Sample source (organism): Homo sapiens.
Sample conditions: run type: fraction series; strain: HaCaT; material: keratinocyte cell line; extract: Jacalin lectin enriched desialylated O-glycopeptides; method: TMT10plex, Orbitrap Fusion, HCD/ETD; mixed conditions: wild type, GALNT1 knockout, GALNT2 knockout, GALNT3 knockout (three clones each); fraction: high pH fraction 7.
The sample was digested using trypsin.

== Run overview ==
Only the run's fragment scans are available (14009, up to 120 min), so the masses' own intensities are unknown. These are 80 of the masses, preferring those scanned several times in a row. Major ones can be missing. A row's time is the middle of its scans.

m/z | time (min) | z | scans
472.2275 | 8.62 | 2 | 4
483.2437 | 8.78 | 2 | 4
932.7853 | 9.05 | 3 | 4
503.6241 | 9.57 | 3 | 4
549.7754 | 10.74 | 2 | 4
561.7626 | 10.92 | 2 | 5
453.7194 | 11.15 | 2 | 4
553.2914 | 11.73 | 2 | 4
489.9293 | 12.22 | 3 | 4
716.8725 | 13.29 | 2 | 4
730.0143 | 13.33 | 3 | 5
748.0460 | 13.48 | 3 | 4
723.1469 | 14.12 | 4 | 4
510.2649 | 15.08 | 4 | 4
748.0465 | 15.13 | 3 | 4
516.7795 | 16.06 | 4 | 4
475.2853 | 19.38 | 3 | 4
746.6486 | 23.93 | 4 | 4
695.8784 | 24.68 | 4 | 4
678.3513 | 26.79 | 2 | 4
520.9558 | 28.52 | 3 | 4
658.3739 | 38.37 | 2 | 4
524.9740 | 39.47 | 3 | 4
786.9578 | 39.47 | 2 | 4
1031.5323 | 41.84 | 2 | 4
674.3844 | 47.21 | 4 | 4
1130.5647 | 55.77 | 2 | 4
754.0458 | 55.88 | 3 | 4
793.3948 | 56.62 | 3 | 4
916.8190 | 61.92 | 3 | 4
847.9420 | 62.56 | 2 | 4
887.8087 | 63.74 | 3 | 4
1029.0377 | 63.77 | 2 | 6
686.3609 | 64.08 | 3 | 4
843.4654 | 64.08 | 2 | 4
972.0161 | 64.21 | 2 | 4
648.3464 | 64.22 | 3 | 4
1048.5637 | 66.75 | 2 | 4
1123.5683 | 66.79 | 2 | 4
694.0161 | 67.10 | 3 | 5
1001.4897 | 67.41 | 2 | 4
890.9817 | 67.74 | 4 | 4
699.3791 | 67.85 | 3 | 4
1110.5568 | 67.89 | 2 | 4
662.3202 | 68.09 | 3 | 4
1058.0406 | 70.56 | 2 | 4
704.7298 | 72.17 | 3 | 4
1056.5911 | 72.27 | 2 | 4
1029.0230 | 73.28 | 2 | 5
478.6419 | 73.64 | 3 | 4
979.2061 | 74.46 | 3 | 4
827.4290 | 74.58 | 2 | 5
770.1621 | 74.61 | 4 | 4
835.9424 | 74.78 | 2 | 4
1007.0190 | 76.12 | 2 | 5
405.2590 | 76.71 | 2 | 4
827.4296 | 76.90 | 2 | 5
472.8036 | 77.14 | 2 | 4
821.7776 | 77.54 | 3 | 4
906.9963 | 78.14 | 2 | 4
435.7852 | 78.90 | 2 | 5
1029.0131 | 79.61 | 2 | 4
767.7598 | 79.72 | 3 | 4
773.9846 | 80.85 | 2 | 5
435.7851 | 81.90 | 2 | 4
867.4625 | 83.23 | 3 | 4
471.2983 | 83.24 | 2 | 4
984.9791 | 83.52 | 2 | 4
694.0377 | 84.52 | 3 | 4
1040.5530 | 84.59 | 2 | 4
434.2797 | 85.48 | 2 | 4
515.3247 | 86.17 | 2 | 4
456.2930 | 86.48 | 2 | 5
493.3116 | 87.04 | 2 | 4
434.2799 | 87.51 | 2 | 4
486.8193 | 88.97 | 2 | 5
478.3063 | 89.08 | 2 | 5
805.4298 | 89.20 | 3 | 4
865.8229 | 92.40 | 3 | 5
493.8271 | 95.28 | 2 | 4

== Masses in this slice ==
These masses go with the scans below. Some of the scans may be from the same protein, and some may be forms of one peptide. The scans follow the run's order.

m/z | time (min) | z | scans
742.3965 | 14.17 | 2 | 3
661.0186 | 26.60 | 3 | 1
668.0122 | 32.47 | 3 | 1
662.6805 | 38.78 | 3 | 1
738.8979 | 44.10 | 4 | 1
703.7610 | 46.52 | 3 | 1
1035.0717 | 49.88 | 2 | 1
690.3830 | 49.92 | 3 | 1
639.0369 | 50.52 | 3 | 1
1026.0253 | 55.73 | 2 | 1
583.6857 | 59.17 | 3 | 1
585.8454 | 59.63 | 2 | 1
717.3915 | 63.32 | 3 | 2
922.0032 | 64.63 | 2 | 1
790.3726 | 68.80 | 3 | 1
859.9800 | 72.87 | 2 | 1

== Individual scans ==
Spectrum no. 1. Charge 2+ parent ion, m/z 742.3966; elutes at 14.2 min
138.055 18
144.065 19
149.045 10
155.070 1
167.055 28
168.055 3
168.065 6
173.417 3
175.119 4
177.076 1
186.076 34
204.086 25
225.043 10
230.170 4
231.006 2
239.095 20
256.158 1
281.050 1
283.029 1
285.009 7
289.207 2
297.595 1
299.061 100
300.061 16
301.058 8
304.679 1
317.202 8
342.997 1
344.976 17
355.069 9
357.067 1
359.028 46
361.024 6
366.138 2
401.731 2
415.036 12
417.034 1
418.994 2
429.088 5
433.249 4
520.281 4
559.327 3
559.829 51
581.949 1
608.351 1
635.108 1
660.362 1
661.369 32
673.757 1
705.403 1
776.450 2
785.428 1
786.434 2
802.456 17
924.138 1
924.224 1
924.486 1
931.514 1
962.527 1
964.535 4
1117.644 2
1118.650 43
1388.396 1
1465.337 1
Fragment assignments: 138.06 (oxonium HexNAc fragment) | 144.07 (oxonium HexNAc fragment) | 168.07 (oxonium HexNAc-2H2O) | 175.12 (y1) | 186.08 (oxonium HexNAc-H2O) | 204.09 (oxonium HexNAc) | 230.17 (intact tag) | 289.21 (a1) | 304.68 (y6²⁺) | 317.20 (b1) | 366.14 (oxonium HexHexNAc) | 401.73 (y8²⁺) | 559.83 (Y0²⁺) | 661.37 (Y1²⁺) | 776.45 (b6) | 785.43 (y8-NH3) | 802.46 (y8) | 1118.65 (Y0)
Best hit: [TMT6plex]-S[Glycan:O-HexNAc1Hex1]PPPPAPAR 0.90
Protein: Beta-1,3-galactosyltransferase 6 (B3GALT6, Q96L58)

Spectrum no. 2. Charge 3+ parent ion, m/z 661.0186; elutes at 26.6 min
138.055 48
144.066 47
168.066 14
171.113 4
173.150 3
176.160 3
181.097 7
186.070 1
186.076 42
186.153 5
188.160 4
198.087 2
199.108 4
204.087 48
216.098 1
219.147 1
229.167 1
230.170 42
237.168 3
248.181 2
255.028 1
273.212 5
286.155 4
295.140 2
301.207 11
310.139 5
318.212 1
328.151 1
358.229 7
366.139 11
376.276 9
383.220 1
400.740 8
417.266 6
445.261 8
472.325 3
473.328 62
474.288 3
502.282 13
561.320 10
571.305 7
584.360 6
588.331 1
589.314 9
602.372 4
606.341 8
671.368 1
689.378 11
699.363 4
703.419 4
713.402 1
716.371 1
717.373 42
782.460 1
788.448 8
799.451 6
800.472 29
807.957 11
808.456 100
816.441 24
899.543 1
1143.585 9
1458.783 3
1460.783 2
Fragment assignments: 138.06 (oxonium HexNAc fragment) | 144.07 (oxonium HexNAc fragment) | 168.07 (oxonium HexNAc-2H2O) | 171.11 (int. PT-CO) | 181.10 (int. PT-H2O) | 186.08 (oxonium HexNAc-H2O) | 198.09 (int. SQ-H2O) | 199.11 (int. PT) | 204.09 (oxonium HexNAc) | 216.10 (int. SQ) | 230.17 (intact tag) | 237.17 (y2²⁺) | 273.21 (a1) | 301.21 (b1) | 310.14 (int. PTE-H2O) | 328.15 (int. PTE) | 358.23 (b2) | 366.14 (oxonium HexHexNAc) | 376.28 (y1) | 400.74 (y5²⁺) | 417.27 (a3) | 445.26 (b3) | 473.33 (y2) | 474.29 (a4) | 502.28 (b4) | 561.32 (a5) | 571.31 (b5-H2O) | 584.36 (y3-H2O) | 589.31 (b5) | 602.37 (y3) | 689.38 (a6) | 699.36 (b6-H2O) | 703.42 (y4) | 717.37 (b6) | 782.46 (y5-H2O) | 788.45 (a7) | 800.47 (y5) | 808.46 (Y0²⁺) | 816.44 (b7) | 899.54 (y6) | 1143.59 (b10)
Best hit: [TMT6plex]-AGSGSQVPTEPK[TMT6plex] + O-linked sugar of composition HexNAc1Hex1 (+365.132 Da) (site open) 0.90
Protein: Syndecan-4 (SDC4, P31431)

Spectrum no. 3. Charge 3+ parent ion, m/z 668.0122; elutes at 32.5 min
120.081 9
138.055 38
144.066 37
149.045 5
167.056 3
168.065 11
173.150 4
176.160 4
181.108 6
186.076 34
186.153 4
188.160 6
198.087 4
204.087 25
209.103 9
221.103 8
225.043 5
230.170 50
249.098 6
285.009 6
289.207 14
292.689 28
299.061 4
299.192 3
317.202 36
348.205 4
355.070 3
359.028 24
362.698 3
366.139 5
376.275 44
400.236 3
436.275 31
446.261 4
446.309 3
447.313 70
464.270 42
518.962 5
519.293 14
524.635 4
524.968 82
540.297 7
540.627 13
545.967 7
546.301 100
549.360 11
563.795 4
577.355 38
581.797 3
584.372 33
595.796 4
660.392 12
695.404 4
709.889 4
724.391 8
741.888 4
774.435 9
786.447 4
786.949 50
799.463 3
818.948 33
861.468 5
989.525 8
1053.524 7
Fragment assignments: 120.08 (F immonium) | 138.06 (oxonium HexNAc fragment) | 144.07 (oxonium HexNAc fragment) | 168.07 (oxonium HexNAc-2H2O) | 181.11 (int. HA-CO) | 186.08 (oxonium HexNAc-H2O) | 204.09 (oxonium HexNAc) | 209.10 (int. HA) | 230.17 (intact tag) | 289.21 (a1) | 292.69 (y3²⁺) | 317.20 (b1) | 348.21 (y4-NH3²⁺) | 366.14 (oxonium HexHexNAc) | 376.28 (y1) | 400.24 (y5²⁺) | 436.28 (a2) | 446.26 (b2-H2O) | 447.31 (y2) | 464.27 (b2) | 546.30 (Y0³⁺) | 549.36 (a3) | 577.36 (b3) | 584.37 (y3) | 595.80 (b8²⁺) | 660.39 (b4-CH4SO) | 695.40 (y4-NH3) | 724.39 (b4) | 774.44 (b5-CH4SO) | 799.46 (y5) | 818.95 (Y0²⁺) | 861.47 (b6-CH4SO) | 989.53 (b7-CH4SO) | 1053.52 (b7)
Best hit: [TMT6plex]-SFLM[Oxidation]NSQHAK[TMT6plex] and O-linked sugar of composition HexNAc1Hex1 (+365.132 Da), position not fixed by the fragments 0.90
Protein: N-acetylglucosamine-1-phosphotransferase subunits alpha/beta (GNPTAB, Q3T906)

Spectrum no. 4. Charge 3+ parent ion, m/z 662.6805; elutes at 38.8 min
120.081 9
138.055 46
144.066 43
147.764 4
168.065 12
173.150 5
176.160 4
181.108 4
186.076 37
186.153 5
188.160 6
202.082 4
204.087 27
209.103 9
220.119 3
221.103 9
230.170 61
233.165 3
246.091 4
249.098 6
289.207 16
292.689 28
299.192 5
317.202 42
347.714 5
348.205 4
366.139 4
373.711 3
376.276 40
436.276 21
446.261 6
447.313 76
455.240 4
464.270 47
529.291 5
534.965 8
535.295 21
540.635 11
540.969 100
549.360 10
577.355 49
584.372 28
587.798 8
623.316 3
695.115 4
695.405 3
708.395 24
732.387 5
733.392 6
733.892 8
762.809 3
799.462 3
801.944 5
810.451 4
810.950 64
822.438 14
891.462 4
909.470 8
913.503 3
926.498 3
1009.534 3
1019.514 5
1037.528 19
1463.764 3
Fragment assignments: 120.08 (F immonium) | 138.06 (oxonium HexNAc fragment) | 144.07 (oxonium HexNAc fragment) | 168.07 (oxonium HexNAc-2H2O) | 181.11 (int. HA-CO) | 186.08 (oxonium HexNAc-H2O) | 202.08 (int. NS) | 204.09 (oxonium HexNAc) | 209.10 (int. HA) | 230.17 (intact tag) | 246.09 (int. MN) | 289.21 (a1) | 292.69 (y3²⁺) | 317.20 (b1) | 348.21 (y4-NH3²⁺) | 366.14 (oxonium HexHexNAc) | 376.28 (y1) | 436.28 (a2) | 446.26 (b2-H2O) | 447.31 (y2) | 464.27 (b2) | 540.97 (Y0³⁺) | 549.36 (a3) | 577.36 (b3) | 584.37 (y3) | 587.80 (b8²⁺) | 623.32 (b9²⁺) | 695.41 (y4-NH3) | 708.40 (b4) | 799.46 (y5) | 810.95 (Y0²⁺) | 822.44 (b5) | 891.46 (b6-H2O) | 909.47 (b6) | 913.50 (y6) | 1009.53 (a7) | 1019.51 (b7-H2O) | 1037.53 (b7)
Best hit: [TMT6plex]-SFLMNSQHAK[TMT6plex] with O-linked sugar of composition HexNAc1Hex1 (+365.132 Da) (unlocalised) 0.90
Protein: N-acetylglucosamine-1-phosphotransferase subunits alpha/beta (GNPTAB, Q3T906)

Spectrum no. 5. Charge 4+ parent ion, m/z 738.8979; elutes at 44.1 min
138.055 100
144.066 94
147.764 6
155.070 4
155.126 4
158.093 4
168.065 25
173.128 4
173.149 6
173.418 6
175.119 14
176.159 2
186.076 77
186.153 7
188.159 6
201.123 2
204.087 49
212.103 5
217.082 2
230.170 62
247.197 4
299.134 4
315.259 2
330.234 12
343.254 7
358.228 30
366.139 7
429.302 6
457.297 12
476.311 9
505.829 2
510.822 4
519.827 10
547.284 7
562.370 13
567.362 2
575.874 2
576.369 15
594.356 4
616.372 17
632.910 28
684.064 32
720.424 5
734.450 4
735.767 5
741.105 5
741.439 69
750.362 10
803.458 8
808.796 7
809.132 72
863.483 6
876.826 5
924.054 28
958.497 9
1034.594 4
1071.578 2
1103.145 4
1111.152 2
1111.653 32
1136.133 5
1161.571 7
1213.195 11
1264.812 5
Fragment assignments: 138.06 (oxonium HexNAc fragment) | 144.07 (oxonium HexNAc fragment) | 158.09 (y1-NH3) | 168.07 (oxonium HexNAc-2H2O) | 173.13 (int. SI-CO) | 175.12 (y1) | 186.08 (oxonium HexNAc-H2O) | 201.12 (int. SI) | 204.09 (oxonium HexNAc) | 212.10 (int. PN) | 217.08 (int. SE) | 230.17 (intact tag) | 299.13 (int. PNS) | 330.23 (a1) | 358.23 (b1) | 366.14 (oxonium HexHexNAc) | 429.30 (a2) | 457.30 (b2) | 476.31 (b4²⁺) | 510.82 (b5-H2O²⁺) | 519.83 (b5²⁺) | 547.28 (y5) | 567.36 (b6-H2O²⁺) | 576.37 (b6²⁺) | 594.36 (b3) | 632.91 (b7²⁺) | 741.44 (Y0³⁺) | 809.13 (Y1³⁺) | 958.50 (y9) | 1071.58 (y10) | 1111.65 (Y0²⁺) | 1213.20 (Y1²⁺) | 1264.81 (b7)
Best hit: [TMT6plex]-QVHK[TMT6plex]SILPNSLGVSER + O-linked sugar of composition HexNAc2Hex2 (+730.264 Da) (site open) 0.90
Protein: N-acetylglucosamine-1-phosphotransferase subunits alpha/beta (GNPTAB, Q3T906)

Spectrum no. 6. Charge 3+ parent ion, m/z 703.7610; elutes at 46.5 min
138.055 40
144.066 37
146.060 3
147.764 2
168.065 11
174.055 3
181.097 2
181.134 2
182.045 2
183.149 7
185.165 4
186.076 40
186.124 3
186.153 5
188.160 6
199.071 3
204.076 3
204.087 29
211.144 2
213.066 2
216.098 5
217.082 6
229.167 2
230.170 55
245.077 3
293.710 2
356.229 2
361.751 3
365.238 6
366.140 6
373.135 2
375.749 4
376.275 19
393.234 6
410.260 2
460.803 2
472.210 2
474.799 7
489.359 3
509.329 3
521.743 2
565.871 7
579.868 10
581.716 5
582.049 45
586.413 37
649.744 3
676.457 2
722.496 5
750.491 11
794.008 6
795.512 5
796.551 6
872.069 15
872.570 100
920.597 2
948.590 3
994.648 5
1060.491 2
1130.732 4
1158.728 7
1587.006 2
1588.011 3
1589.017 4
Fragment assignments: 138.06 (oxonium HexNAc fragment) | 144.07 (oxonium HexNAc fragment) | 168.07 (oxonium HexNAc-2H2O) | 183.15 (int. PI-CO) | 186.08 (oxonium HexNAc-H2O) | 204.09 (oxonium HexNAc) | 211.14 (int. PI) | 230.17 (intact tag) | 293.71 (y3²⁺) | 365.24 (a1) | 366.14 (oxonium HexHexNAc) | 375.75 (b2²⁺) | 376.28 (y1) | 393.23 (b1) | 474.80 (b4²⁺) | 489.36 (y2) | 579.87 (b6²⁺) | 582.05 (Y0³⁺) | 586.41 (y3) | 649.74 (Y1³⁺) | 676.46 (y8²⁺) | 722.50 (a2) | 750.49 (b2) | 796.55 (y5) | 872.57 (Y0²⁺) | 920.60 (a4) | 948.59 (b4) | 994.65 (y7) | 1130.73 (a6) | 1158.73 (b6)
Best hit: [TMT6plex]-YK[TMT6plex]PT[Glycan:O-HexNAc1Hex1]PIPIK[TMT6plex] 0.90
Protein: Desmoglein-2 (DSG2, Q14126)

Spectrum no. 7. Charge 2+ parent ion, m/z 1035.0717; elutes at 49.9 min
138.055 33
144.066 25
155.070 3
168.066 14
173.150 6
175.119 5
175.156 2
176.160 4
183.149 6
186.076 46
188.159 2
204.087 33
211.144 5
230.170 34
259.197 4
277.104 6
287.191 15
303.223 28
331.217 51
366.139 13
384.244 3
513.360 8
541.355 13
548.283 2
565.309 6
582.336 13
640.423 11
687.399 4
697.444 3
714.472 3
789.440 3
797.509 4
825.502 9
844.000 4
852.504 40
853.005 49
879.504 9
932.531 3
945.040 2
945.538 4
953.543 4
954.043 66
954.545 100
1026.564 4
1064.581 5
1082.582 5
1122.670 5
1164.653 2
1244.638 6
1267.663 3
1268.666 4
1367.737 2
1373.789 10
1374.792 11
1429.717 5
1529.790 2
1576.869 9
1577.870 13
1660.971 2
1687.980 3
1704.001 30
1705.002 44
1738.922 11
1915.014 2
Fragment assignments: 138.06 (oxonium HexNAc fragment) | 144.07 (oxonium HexNAc fragment) | 168.07 (oxonium HexNAc-2H2O) | 175.12 (y1) | 183.15 (int. PI-CO) | 186.08 (oxonium HexNAc-H2O) | 204.09 (oxonium HexNAc) | 211.14 (int. PI) | 230.17 (intact tag) | 303.22 (a1) | 331.22 (b1) | 366.14 (oxonium HexHexNAc) | 513.36 (a3) | 541.36 (b3) | 565.31 (y6-NH3) | 582.34 (y6) | 640.42 (b4) | 687.40 (y14²⁺) | 697.44 (b5) | 797.51 (a6) | 825.50 (b6) | 852.50 (Y0²⁺) | 853.01 (Y0²⁺ isotope) | 879.50 (y9) | 954.04 (Y1²⁺) | 954.55 (Y1²⁺ isotope) | 1064.58 (y11) | 1122.67 (b9) | 1373.79 (y14) | 1374.79 (y14 isotope) | 1704.00 (Y0) | 1705.00 (Y0 isotope)
Best hit: [TMT6plex]-TPIVGQPSIPGGPVR with O-linked sugar of composition HexNAc1Hex1 (+365.132 Da) (unlocalised) 0.90
Protein: Alpha-2-HS-glycoprotein (AHSG, P12763, Bos taurus), a common contaminant

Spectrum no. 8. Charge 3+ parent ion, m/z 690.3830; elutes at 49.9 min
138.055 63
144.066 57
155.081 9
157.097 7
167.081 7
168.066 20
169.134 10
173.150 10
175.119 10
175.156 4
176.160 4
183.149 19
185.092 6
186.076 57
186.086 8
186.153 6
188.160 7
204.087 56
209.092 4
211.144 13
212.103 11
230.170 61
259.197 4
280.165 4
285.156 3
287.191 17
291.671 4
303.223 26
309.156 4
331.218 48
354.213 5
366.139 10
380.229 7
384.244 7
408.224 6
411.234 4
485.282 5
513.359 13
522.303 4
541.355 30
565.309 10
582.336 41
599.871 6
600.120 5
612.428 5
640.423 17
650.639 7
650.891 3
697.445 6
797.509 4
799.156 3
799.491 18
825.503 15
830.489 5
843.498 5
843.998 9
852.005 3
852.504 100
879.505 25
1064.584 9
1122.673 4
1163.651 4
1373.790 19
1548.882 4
Fragment assignments: 138.06 (oxonium HexNAc fragment) | 144.07 (oxonium HexNAc fragment) | 155.08 (int. PG) | 157.10 (int. VG) | 167.08 (int. PS-H2O) | 168.07 (oxonium HexNAc-2H2O) | 175.12 (y1) | 183.15 (int. PI-CO) | 185.09 (int. PS) | 186.08 (oxonium HexNAc-H2O) | 186.09 (int. GQ) | 204.09 (oxonium HexNAc) | 211.14 (int. PI) | 212.10 (int. PGG) | 230.17 (intact tag) | 285.16 (int. VGQ) | 291.67 (y6²⁺) | 303.22 (a1) | 309.16 (int. PGGP) | 331.22 (b1) | 354.21 (y3-NH3) | 366.14 (oxonium HexHexNAc) | 408.22 (int. PGGPV) | 411.23 (y4-NH3) | 485.28 (y5) | 513.36 (a3) | 541.36 (b3) | 565.31 (y6-NH3) | 582.34 (y6) | 612.43 (a4) | 640.42 (b4) | 697.45 (b5) | 797.51 (a6) | 825.50 (b6) | 852.50 (Y0²⁺) | 879.51 (y9) | 1064.58 (y11) | 1122.67 (b9) | 1163.65 (y12) | 1373.79 (y14)
Best hit: [TMT6plex]-TPIVGQPSIPGGPVR, carrying O-linked sugar of composition HexNAc1Hex1 (+365.132 Da) at an undetermined site 0.90
Protein: Alpha-2-HS-glycoprotein (AHSG, P12763, Bos taurus), a common contaminant

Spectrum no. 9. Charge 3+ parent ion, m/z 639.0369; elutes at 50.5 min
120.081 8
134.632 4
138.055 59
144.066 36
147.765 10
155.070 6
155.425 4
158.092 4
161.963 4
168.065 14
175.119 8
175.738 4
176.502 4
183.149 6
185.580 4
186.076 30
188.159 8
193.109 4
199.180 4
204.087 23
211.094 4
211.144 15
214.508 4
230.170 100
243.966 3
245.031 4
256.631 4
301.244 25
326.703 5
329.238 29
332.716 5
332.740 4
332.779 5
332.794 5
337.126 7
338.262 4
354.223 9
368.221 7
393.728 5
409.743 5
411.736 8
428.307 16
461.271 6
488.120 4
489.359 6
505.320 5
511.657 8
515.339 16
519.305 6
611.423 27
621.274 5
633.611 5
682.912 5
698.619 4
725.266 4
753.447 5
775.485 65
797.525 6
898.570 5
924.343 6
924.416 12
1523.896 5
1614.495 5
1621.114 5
Fragment assignments: 138.06 (oxonium HexNAc fragment) | 144.07 (oxonium HexNAc fragment) | 158.09 (y1-NH3) | 168.07 (oxonium HexNAc-2H2O) | 175.12 (y1) | 183.15 (int. PL-CO) | 186.08 (oxonium HexNAc-H2O) | 204.09 (oxonium HexNAc) | 211.14 (int. PL) | 230.17 (intact tag) | 301.24 (a1) | 326.70 (b4²⁺) | 329.24 (b1) | 368.22 (b5-H2O²⁺) | 411.74 (b6-H2O²⁺) | 428.31 (b2) | 461.27 (b7-H2O²⁺) | 515.34 (b3) | 611.42 (y5) | 753.45 (b5) | 775.49 (Y0²⁺) | 797.53 (y7) | 898.57 (y8)
Best hit: [TMT6plex]-VVSHTSVPLLLR plus O-linked sugar of composition HexNAc1Hex1 (+365.132 Da), site not determined 0.90
Protein: Alpha-N-acetyl-neuraminyl-2,3-beta-galactosyl-1,3-N-acetyl-galactosaminide alpha-2,6-sialyltransferase (ST6GALNAC4, Q9H4F1)

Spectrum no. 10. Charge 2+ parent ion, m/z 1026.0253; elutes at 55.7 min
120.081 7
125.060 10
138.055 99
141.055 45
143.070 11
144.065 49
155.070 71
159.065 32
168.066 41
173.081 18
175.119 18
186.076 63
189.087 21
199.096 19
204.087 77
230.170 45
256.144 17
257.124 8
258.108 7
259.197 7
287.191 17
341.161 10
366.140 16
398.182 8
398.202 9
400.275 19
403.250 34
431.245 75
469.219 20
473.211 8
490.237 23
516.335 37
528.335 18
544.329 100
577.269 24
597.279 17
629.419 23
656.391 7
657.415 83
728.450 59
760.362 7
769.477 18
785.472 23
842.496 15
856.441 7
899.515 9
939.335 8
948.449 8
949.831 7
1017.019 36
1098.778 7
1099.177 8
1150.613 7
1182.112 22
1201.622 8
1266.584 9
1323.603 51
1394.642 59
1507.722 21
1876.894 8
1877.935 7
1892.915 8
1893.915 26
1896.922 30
Fragment assignments: 120.08 (F immonium) | 175.12 (y1) | 230.17 (intact tag) | 259.20 (a1) | 287.19 (b1) | 403.25 (a3) | 431.25 (b3) | 473.21 (y6-NH3) | 490.24 (y6) | 516.34 (a4) | 544.33 (b4) | 577.27 (y7) | 629.42 (a5) | 657.42 (b5) | 728.45 (b6) | 760.36 (y9-NH3) | 785.47 (b7) | 842.50 (b8) | 899.52 (b9) | 948.45 (y12) | 1017.02 (p-H2O²⁺) | 1266.58 (y16) | 1323.60 (y17) | 1394.64 (y18) | 1507.72 (y19)
Best hit: [TMT6plex]-GGSLLAGGGGFGGGSLSGGGGSR 0.99
Protein: Keratin, type I cytoskeletal 15 (KRT15, P19012) (or a close relative)

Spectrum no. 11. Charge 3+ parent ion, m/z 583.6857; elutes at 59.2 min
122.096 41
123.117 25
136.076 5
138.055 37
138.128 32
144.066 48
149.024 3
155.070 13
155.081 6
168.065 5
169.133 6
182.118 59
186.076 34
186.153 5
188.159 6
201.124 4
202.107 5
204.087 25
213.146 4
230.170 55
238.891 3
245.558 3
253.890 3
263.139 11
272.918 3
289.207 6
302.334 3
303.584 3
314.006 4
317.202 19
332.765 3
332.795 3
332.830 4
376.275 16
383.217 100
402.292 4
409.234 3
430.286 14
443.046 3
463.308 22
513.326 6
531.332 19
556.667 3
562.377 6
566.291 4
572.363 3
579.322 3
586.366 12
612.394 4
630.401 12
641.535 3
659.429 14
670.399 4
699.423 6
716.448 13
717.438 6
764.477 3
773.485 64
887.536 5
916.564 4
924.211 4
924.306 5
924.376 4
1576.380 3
Fragment assignments: 138.06 (oxonium HexNAc fragment) | 144.07 (oxonium HexNAc fragment) | 155.08 (int. GP) | 168.07 (oxonium HexNAc-2H2O) | 186.08 (oxonium HexNAc-H2O) | 201.12 (int. TV) | 204.09 (oxonium HexNAc) | 230.17 (intact tag) | 289.21 (a1) | 317.20 (b1) | 376.28 (y1) | 402.29 (a2) | 430.29 (b2) | 463.31 (y2) | 513.33 (b3-H2O) | 531.33 (b3) | 562.38 (y3) | 612.39 (b4-H2O) | 630.40 (b4) | 659.43 (y4) | 699.42 (b5-H2O) | 716.45 (y5) | 717.44 (b5) | 773.49 (Y0²⁺) | 887.54 (b7) | 916.56 (y7)
Best hit: [TMT6plex]-SLTVSLGPVSK[TMT6plex] and O-linked sugar of composition HexNAc1 (+203.079 Da), position not fixed by the fragments 0.90
Protein: Protein HEG homolog 1 (HEG1, Q9ULI3)

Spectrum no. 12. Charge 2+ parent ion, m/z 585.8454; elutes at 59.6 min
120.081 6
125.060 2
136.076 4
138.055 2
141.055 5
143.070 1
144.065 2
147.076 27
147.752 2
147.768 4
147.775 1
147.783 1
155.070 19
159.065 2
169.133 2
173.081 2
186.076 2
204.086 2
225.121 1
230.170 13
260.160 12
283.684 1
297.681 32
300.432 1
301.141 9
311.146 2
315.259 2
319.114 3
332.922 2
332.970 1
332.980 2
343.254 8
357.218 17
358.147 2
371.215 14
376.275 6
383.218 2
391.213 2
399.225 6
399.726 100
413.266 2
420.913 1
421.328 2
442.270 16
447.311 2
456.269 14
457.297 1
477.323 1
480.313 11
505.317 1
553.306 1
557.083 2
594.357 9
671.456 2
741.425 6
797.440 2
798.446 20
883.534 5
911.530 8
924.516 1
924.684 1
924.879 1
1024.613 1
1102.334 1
Fragment assignments: 120.08 (F immonium) | 147.08 (y1) | 230.17 (intact tag) | 260.16 (y2) | 315.26 (a1) | 343.25 (b1) | 371.22 (b4²⁺) | 391.21 (b5-NH3²⁺) | 399.73 (b5²⁺) | 456.27 (b6²⁺) | 480.31 (b2) | 594.36 (b3) | 741.43 (b4) | 798.45 (b5) | 883.53 (a6) | 911.53 (b6) | 1024.61 (b7)
Best hit: [TMT6plex]-IHNFGLIQ 0.99
Protein: Very long-chain specific acyl-CoA dehydrogenase, mitochondrial (ACADVL, P49748)

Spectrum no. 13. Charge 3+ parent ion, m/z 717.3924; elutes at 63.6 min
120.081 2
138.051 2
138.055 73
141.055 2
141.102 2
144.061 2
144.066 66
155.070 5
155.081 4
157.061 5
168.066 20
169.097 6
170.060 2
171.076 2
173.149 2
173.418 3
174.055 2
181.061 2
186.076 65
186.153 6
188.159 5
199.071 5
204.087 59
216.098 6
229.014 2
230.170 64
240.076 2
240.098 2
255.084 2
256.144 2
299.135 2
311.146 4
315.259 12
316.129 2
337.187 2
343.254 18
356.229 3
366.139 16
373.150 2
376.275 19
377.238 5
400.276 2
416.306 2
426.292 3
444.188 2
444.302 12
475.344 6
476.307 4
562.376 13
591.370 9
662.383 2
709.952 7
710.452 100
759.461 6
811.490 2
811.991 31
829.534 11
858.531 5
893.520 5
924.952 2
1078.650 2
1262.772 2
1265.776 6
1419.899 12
Fragment assignments: 120.08 (F immonium) | 138.06 (oxonium HexNAc fragment) | 141.10 (int. PA-CO) | 144.07 (oxonium HexNAc fragment) | 168.07 (oxonium HexNAc-2H2O) | 169.10 (int. PA) | 186.08 (oxonium HexNAc-H2O) | 204.09 (oxonium HexNAc) | 230.17 (intact tag) | 315.26 (a1) | 343.25 (b1) | 366.14 (oxonium HexHexNAc) | 376.28 (y1) | 416.31 (a2) | 426.29 (b2-H2O) | 444.30 (b2) | 475.34 (y2) | 562.38 (y3) | 591.37 (b3) | 710.45 (Y0²⁺) | 759.46 (b5) | 811.99 (Y1²⁺) | 829.53 (y6) | 858.53 (b6) | 1419.90 (Y0)
Best hit: [TMT6plex]-LTFPAVSVK[TMT6plex], carrying O-linked sugar of composition HexNAc2Hex2 (+730.264 Da) at an undetermined site 0.90
Protein: N-acetylglucosamine-1-phosphotransferase subunits alpha/beta (GNPTAB, Q3T906)

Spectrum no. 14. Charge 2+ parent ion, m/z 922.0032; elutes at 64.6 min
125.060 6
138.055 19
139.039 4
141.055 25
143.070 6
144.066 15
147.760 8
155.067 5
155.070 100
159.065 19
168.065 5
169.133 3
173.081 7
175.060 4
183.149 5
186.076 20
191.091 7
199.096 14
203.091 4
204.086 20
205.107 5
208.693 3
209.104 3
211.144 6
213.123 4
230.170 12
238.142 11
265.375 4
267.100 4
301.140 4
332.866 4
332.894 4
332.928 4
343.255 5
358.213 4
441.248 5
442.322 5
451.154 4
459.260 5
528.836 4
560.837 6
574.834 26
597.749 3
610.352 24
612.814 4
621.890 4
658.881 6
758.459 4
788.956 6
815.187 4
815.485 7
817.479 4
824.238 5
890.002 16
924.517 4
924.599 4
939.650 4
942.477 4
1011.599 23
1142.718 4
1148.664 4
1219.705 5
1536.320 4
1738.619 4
Fragment assignments: 230.17 (intact tag) | 267.10 (y2) | 343.26 (b1) | 358.21 (int. PIF) | 442.32 (b2) | 459.26 (int. PIFT) | 574.83 (b9²⁺) | 610.35 (b10²⁺) | 658.88 (b11²⁺) | 758.46 (b5) | 788.96 (b13²⁺) | 815.49 (b6) | 890.00 (p-CH4SO²⁺) | 1011.60 (b8) | 1148.66 (b9) | 1219.71 (b10)
Best hit: [TMT6plex]-LVSQTGPVHAPIFTM[Oxidation] 0.98
Protein: Interleukin enhancer-binding factor 3 (ILF3, Q12906)

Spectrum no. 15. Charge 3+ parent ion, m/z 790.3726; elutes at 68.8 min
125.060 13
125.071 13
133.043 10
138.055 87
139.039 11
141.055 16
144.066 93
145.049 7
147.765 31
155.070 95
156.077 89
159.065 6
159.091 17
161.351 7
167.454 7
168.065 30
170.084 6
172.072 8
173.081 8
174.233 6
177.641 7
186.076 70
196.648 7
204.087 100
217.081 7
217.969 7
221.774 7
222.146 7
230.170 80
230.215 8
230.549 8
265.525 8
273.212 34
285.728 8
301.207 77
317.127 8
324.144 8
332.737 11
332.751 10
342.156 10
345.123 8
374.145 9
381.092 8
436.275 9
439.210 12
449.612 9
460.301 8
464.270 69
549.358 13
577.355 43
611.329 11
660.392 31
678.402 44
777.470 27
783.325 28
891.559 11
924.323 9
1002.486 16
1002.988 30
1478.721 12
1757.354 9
Fragment assignments: 133.04 (C(cam) immonium) | 138.06 (oxonium HexNAc fragment) | 144.07 (oxonium HexNAc fragment) | 156.08 (y1) | 159.09 (W immonium) | 168.07 (oxonium HexNAc-2H2O) | 172.07 (int. GN) | 186.08 (oxonium HexNAc-H2O) | 204.09 (oxonium HexNAc) | 230.17 (intact tag) | 273.21 (a1) | 301.21 (b1) | 324.14 (y2-H2O) | 342.16 (y2) | 345.12 (int. PC[Carbamidomethyl]S) | 436.28 (a2) | 439.21 (y3) | 464.27 (b2) | 549.36 (a3) | 577.36 (b3) | 660.39 (b4-H2O) | 678.40 (b4) | 777.47 (b5) | 783.33 (y6) | 1002.49 (Y0²⁺) | 1002.99 (Y0²⁺ isotope) | 1478.72 (b11)
Best hit: [TMT6plex]-AYLTVLGNC[Carbamidomethyl]PC[Carbamidomethyl]SPWH and O-linked sugar of composition HexNAc1Hex1 (+365.132 Da), position not fixed by the fragments 0.90
Protein: Isoform 2 of Neurofascin (NFASC, O94856-2)

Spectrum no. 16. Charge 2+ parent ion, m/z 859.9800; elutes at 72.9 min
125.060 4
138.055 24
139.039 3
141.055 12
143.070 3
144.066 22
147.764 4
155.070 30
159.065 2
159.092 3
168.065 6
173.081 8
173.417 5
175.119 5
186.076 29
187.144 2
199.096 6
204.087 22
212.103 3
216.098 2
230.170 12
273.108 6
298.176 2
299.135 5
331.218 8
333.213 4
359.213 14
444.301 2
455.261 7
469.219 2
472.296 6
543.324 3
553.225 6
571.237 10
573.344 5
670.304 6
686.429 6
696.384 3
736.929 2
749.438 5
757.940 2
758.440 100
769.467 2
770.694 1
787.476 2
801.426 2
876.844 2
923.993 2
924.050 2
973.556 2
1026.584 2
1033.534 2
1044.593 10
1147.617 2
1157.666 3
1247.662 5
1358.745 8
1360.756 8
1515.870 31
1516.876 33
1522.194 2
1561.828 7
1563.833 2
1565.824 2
Fragment assignments: 138.06 (oxonium HexNAc fragment) | 144.07 (oxonium HexNAc fragment) | 159.09 (W immonium) | 168.07 (oxonium HexNAc-2H2O) | 175.12 (y1) | 186.08 (oxonium HexNAc-H2O) | 204.09 (oxonium HexNAc) | 230.17 (intact tag) | 298.18 (int. PLS) | 331.22 (a1) | 359.21 (b1) | 444.30 (a2) | 455.26 (y4-NH3) | 472.30 (b2) | 543.32 (y5) | 573.34 (b3) | 686.43 (b4) | 758.44 (Y0²⁺) | 769.47 (b5-H2O) | 787.48 (b5) | 973.56 (b6) | 1026.58 (b7-H2O) | 1044.59 (b7) | 1157.67 (y10) | 1515.87 (Y0) | 1516.88 (Y0 isotope)
Best hit: [TMT6plex]-ELTITWAPLSR with O-linked sugar of composition HexNAc1 (+203.079 Da); the site is not settled 0.90
Protein: Contactin-1 (CNTN1, Q12860)

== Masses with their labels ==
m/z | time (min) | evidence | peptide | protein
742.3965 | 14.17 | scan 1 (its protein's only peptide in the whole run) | [TMT6plex]-S[Glycan:O-HexNAc1Hex1]PPPPAPAR | B3GALT6 (rests on one peptide)
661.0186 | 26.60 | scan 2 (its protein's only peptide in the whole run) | [TMT6plex]-AGSGSQVPTEPK[TMT6plex], carrying O-linked sugar of composition HexNAc1Hex1 (+365.132 Da) at an undetermined site | SDC4 (rests on one peptide)
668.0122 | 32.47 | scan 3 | [TMT6plex]-SFLM[Oxidation]NSQHAK[TMT6plex], carrying O-linked sugar of composition HexNAc1Hex1 (+365.132 Da) at an undetermined site | GNPTAB
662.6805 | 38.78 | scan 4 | [TMT6plex]-SFLMNSQHAK[TMT6plex] and O-linked sugar of composition HexNAc1Hex1 (+365.132 Da), position not fixed by the fragments | GNPTAB
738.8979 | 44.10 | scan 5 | [TMT6plex]-QVHK[TMT6plex]SILPNSLGVSER with O-linked sugar of composition HexNAc2Hex2 (+730.264 Da) (unlocalised) | GNPTAB
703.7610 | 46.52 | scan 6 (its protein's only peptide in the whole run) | [TMT6plex]-YK[TMT6plex]PT[Glycan:O-HexNAc1Hex1]PIPIK[TMT6plex] | DSG2 (rests on one peptide)
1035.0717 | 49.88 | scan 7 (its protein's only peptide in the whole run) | [TMT6plex]-TPIVGQPSIPGGPVR + O-linked sugar of composition HexNAc1Hex1 (+365.132 Da) (site open) | AHSG of Bos taurus, a contaminant (rests on one peptide)
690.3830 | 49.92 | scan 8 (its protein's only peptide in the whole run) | [TMT6plex]-TPIVGQPSIPGGPVR + O-linked sugar of composition HexNAc1Hex1 (+365.132 Da) (site open) | AHSG of Bos taurus, a contaminant (rests on one peptide)
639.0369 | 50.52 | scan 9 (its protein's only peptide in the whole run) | [TMT6plex]-VVSHTSVPLLLR plus O-linked sugar of composition HexNAc1Hex1 (+365.132 Da), site not determined | ST6GALNAC4 (rests on one peptide)
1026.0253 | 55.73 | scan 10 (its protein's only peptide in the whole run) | [TMT6plex]-GGSLLAGGGGFGGGSLSGGGGSR | KRT15 (or a close relative) (rests on one peptide)
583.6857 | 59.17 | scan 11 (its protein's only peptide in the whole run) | [TMT6plex]-SLTVSLGPVSK[TMT6plex], carrying O-linked sugar of composition HexNAc1 (+203.079 Da) at an undetermined site | HEG1 (rests on one peptide)
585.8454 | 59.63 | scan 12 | [TMT6plex]-IHNFGLIQ | ACADVL
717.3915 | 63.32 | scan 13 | [TMT6plex]-LTFPAVSVK[TMT6plex] with O-linked sugar of composition HexNAc2Hex2 (+730.264 Da) (unlocalised) | GNPTAB
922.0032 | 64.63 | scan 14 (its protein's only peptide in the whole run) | [TMT6plex]-LVSQTGPVHAPIFTM[Oxidation] | ILF3 (rests on one peptide)
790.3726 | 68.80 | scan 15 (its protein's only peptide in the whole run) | [TMT6plex]-AYLTVLGNC[Carbamidomethyl]PC[Carbamidomethyl]SPWH with O-linked sugar of composition HexNAc1Hex1 (+365.132 Da); the site is not settled | NFASC (rests on one peptide)
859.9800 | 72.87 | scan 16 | [TMT6plex]-ELTITWAPLSR + O-linked sugar of composition HexNAc1 (+203.079 Da) (site open) | CNTN1

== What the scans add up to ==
- Scans 3, 4, 5 and 13: 3 peptides of N-acetylglucosamine-1-phosphotransferase subunits alpha/beta (GNPTAB, Q3T906). These scans cover residues 738-747, 769-784 and 788-796 of its 1256 residues.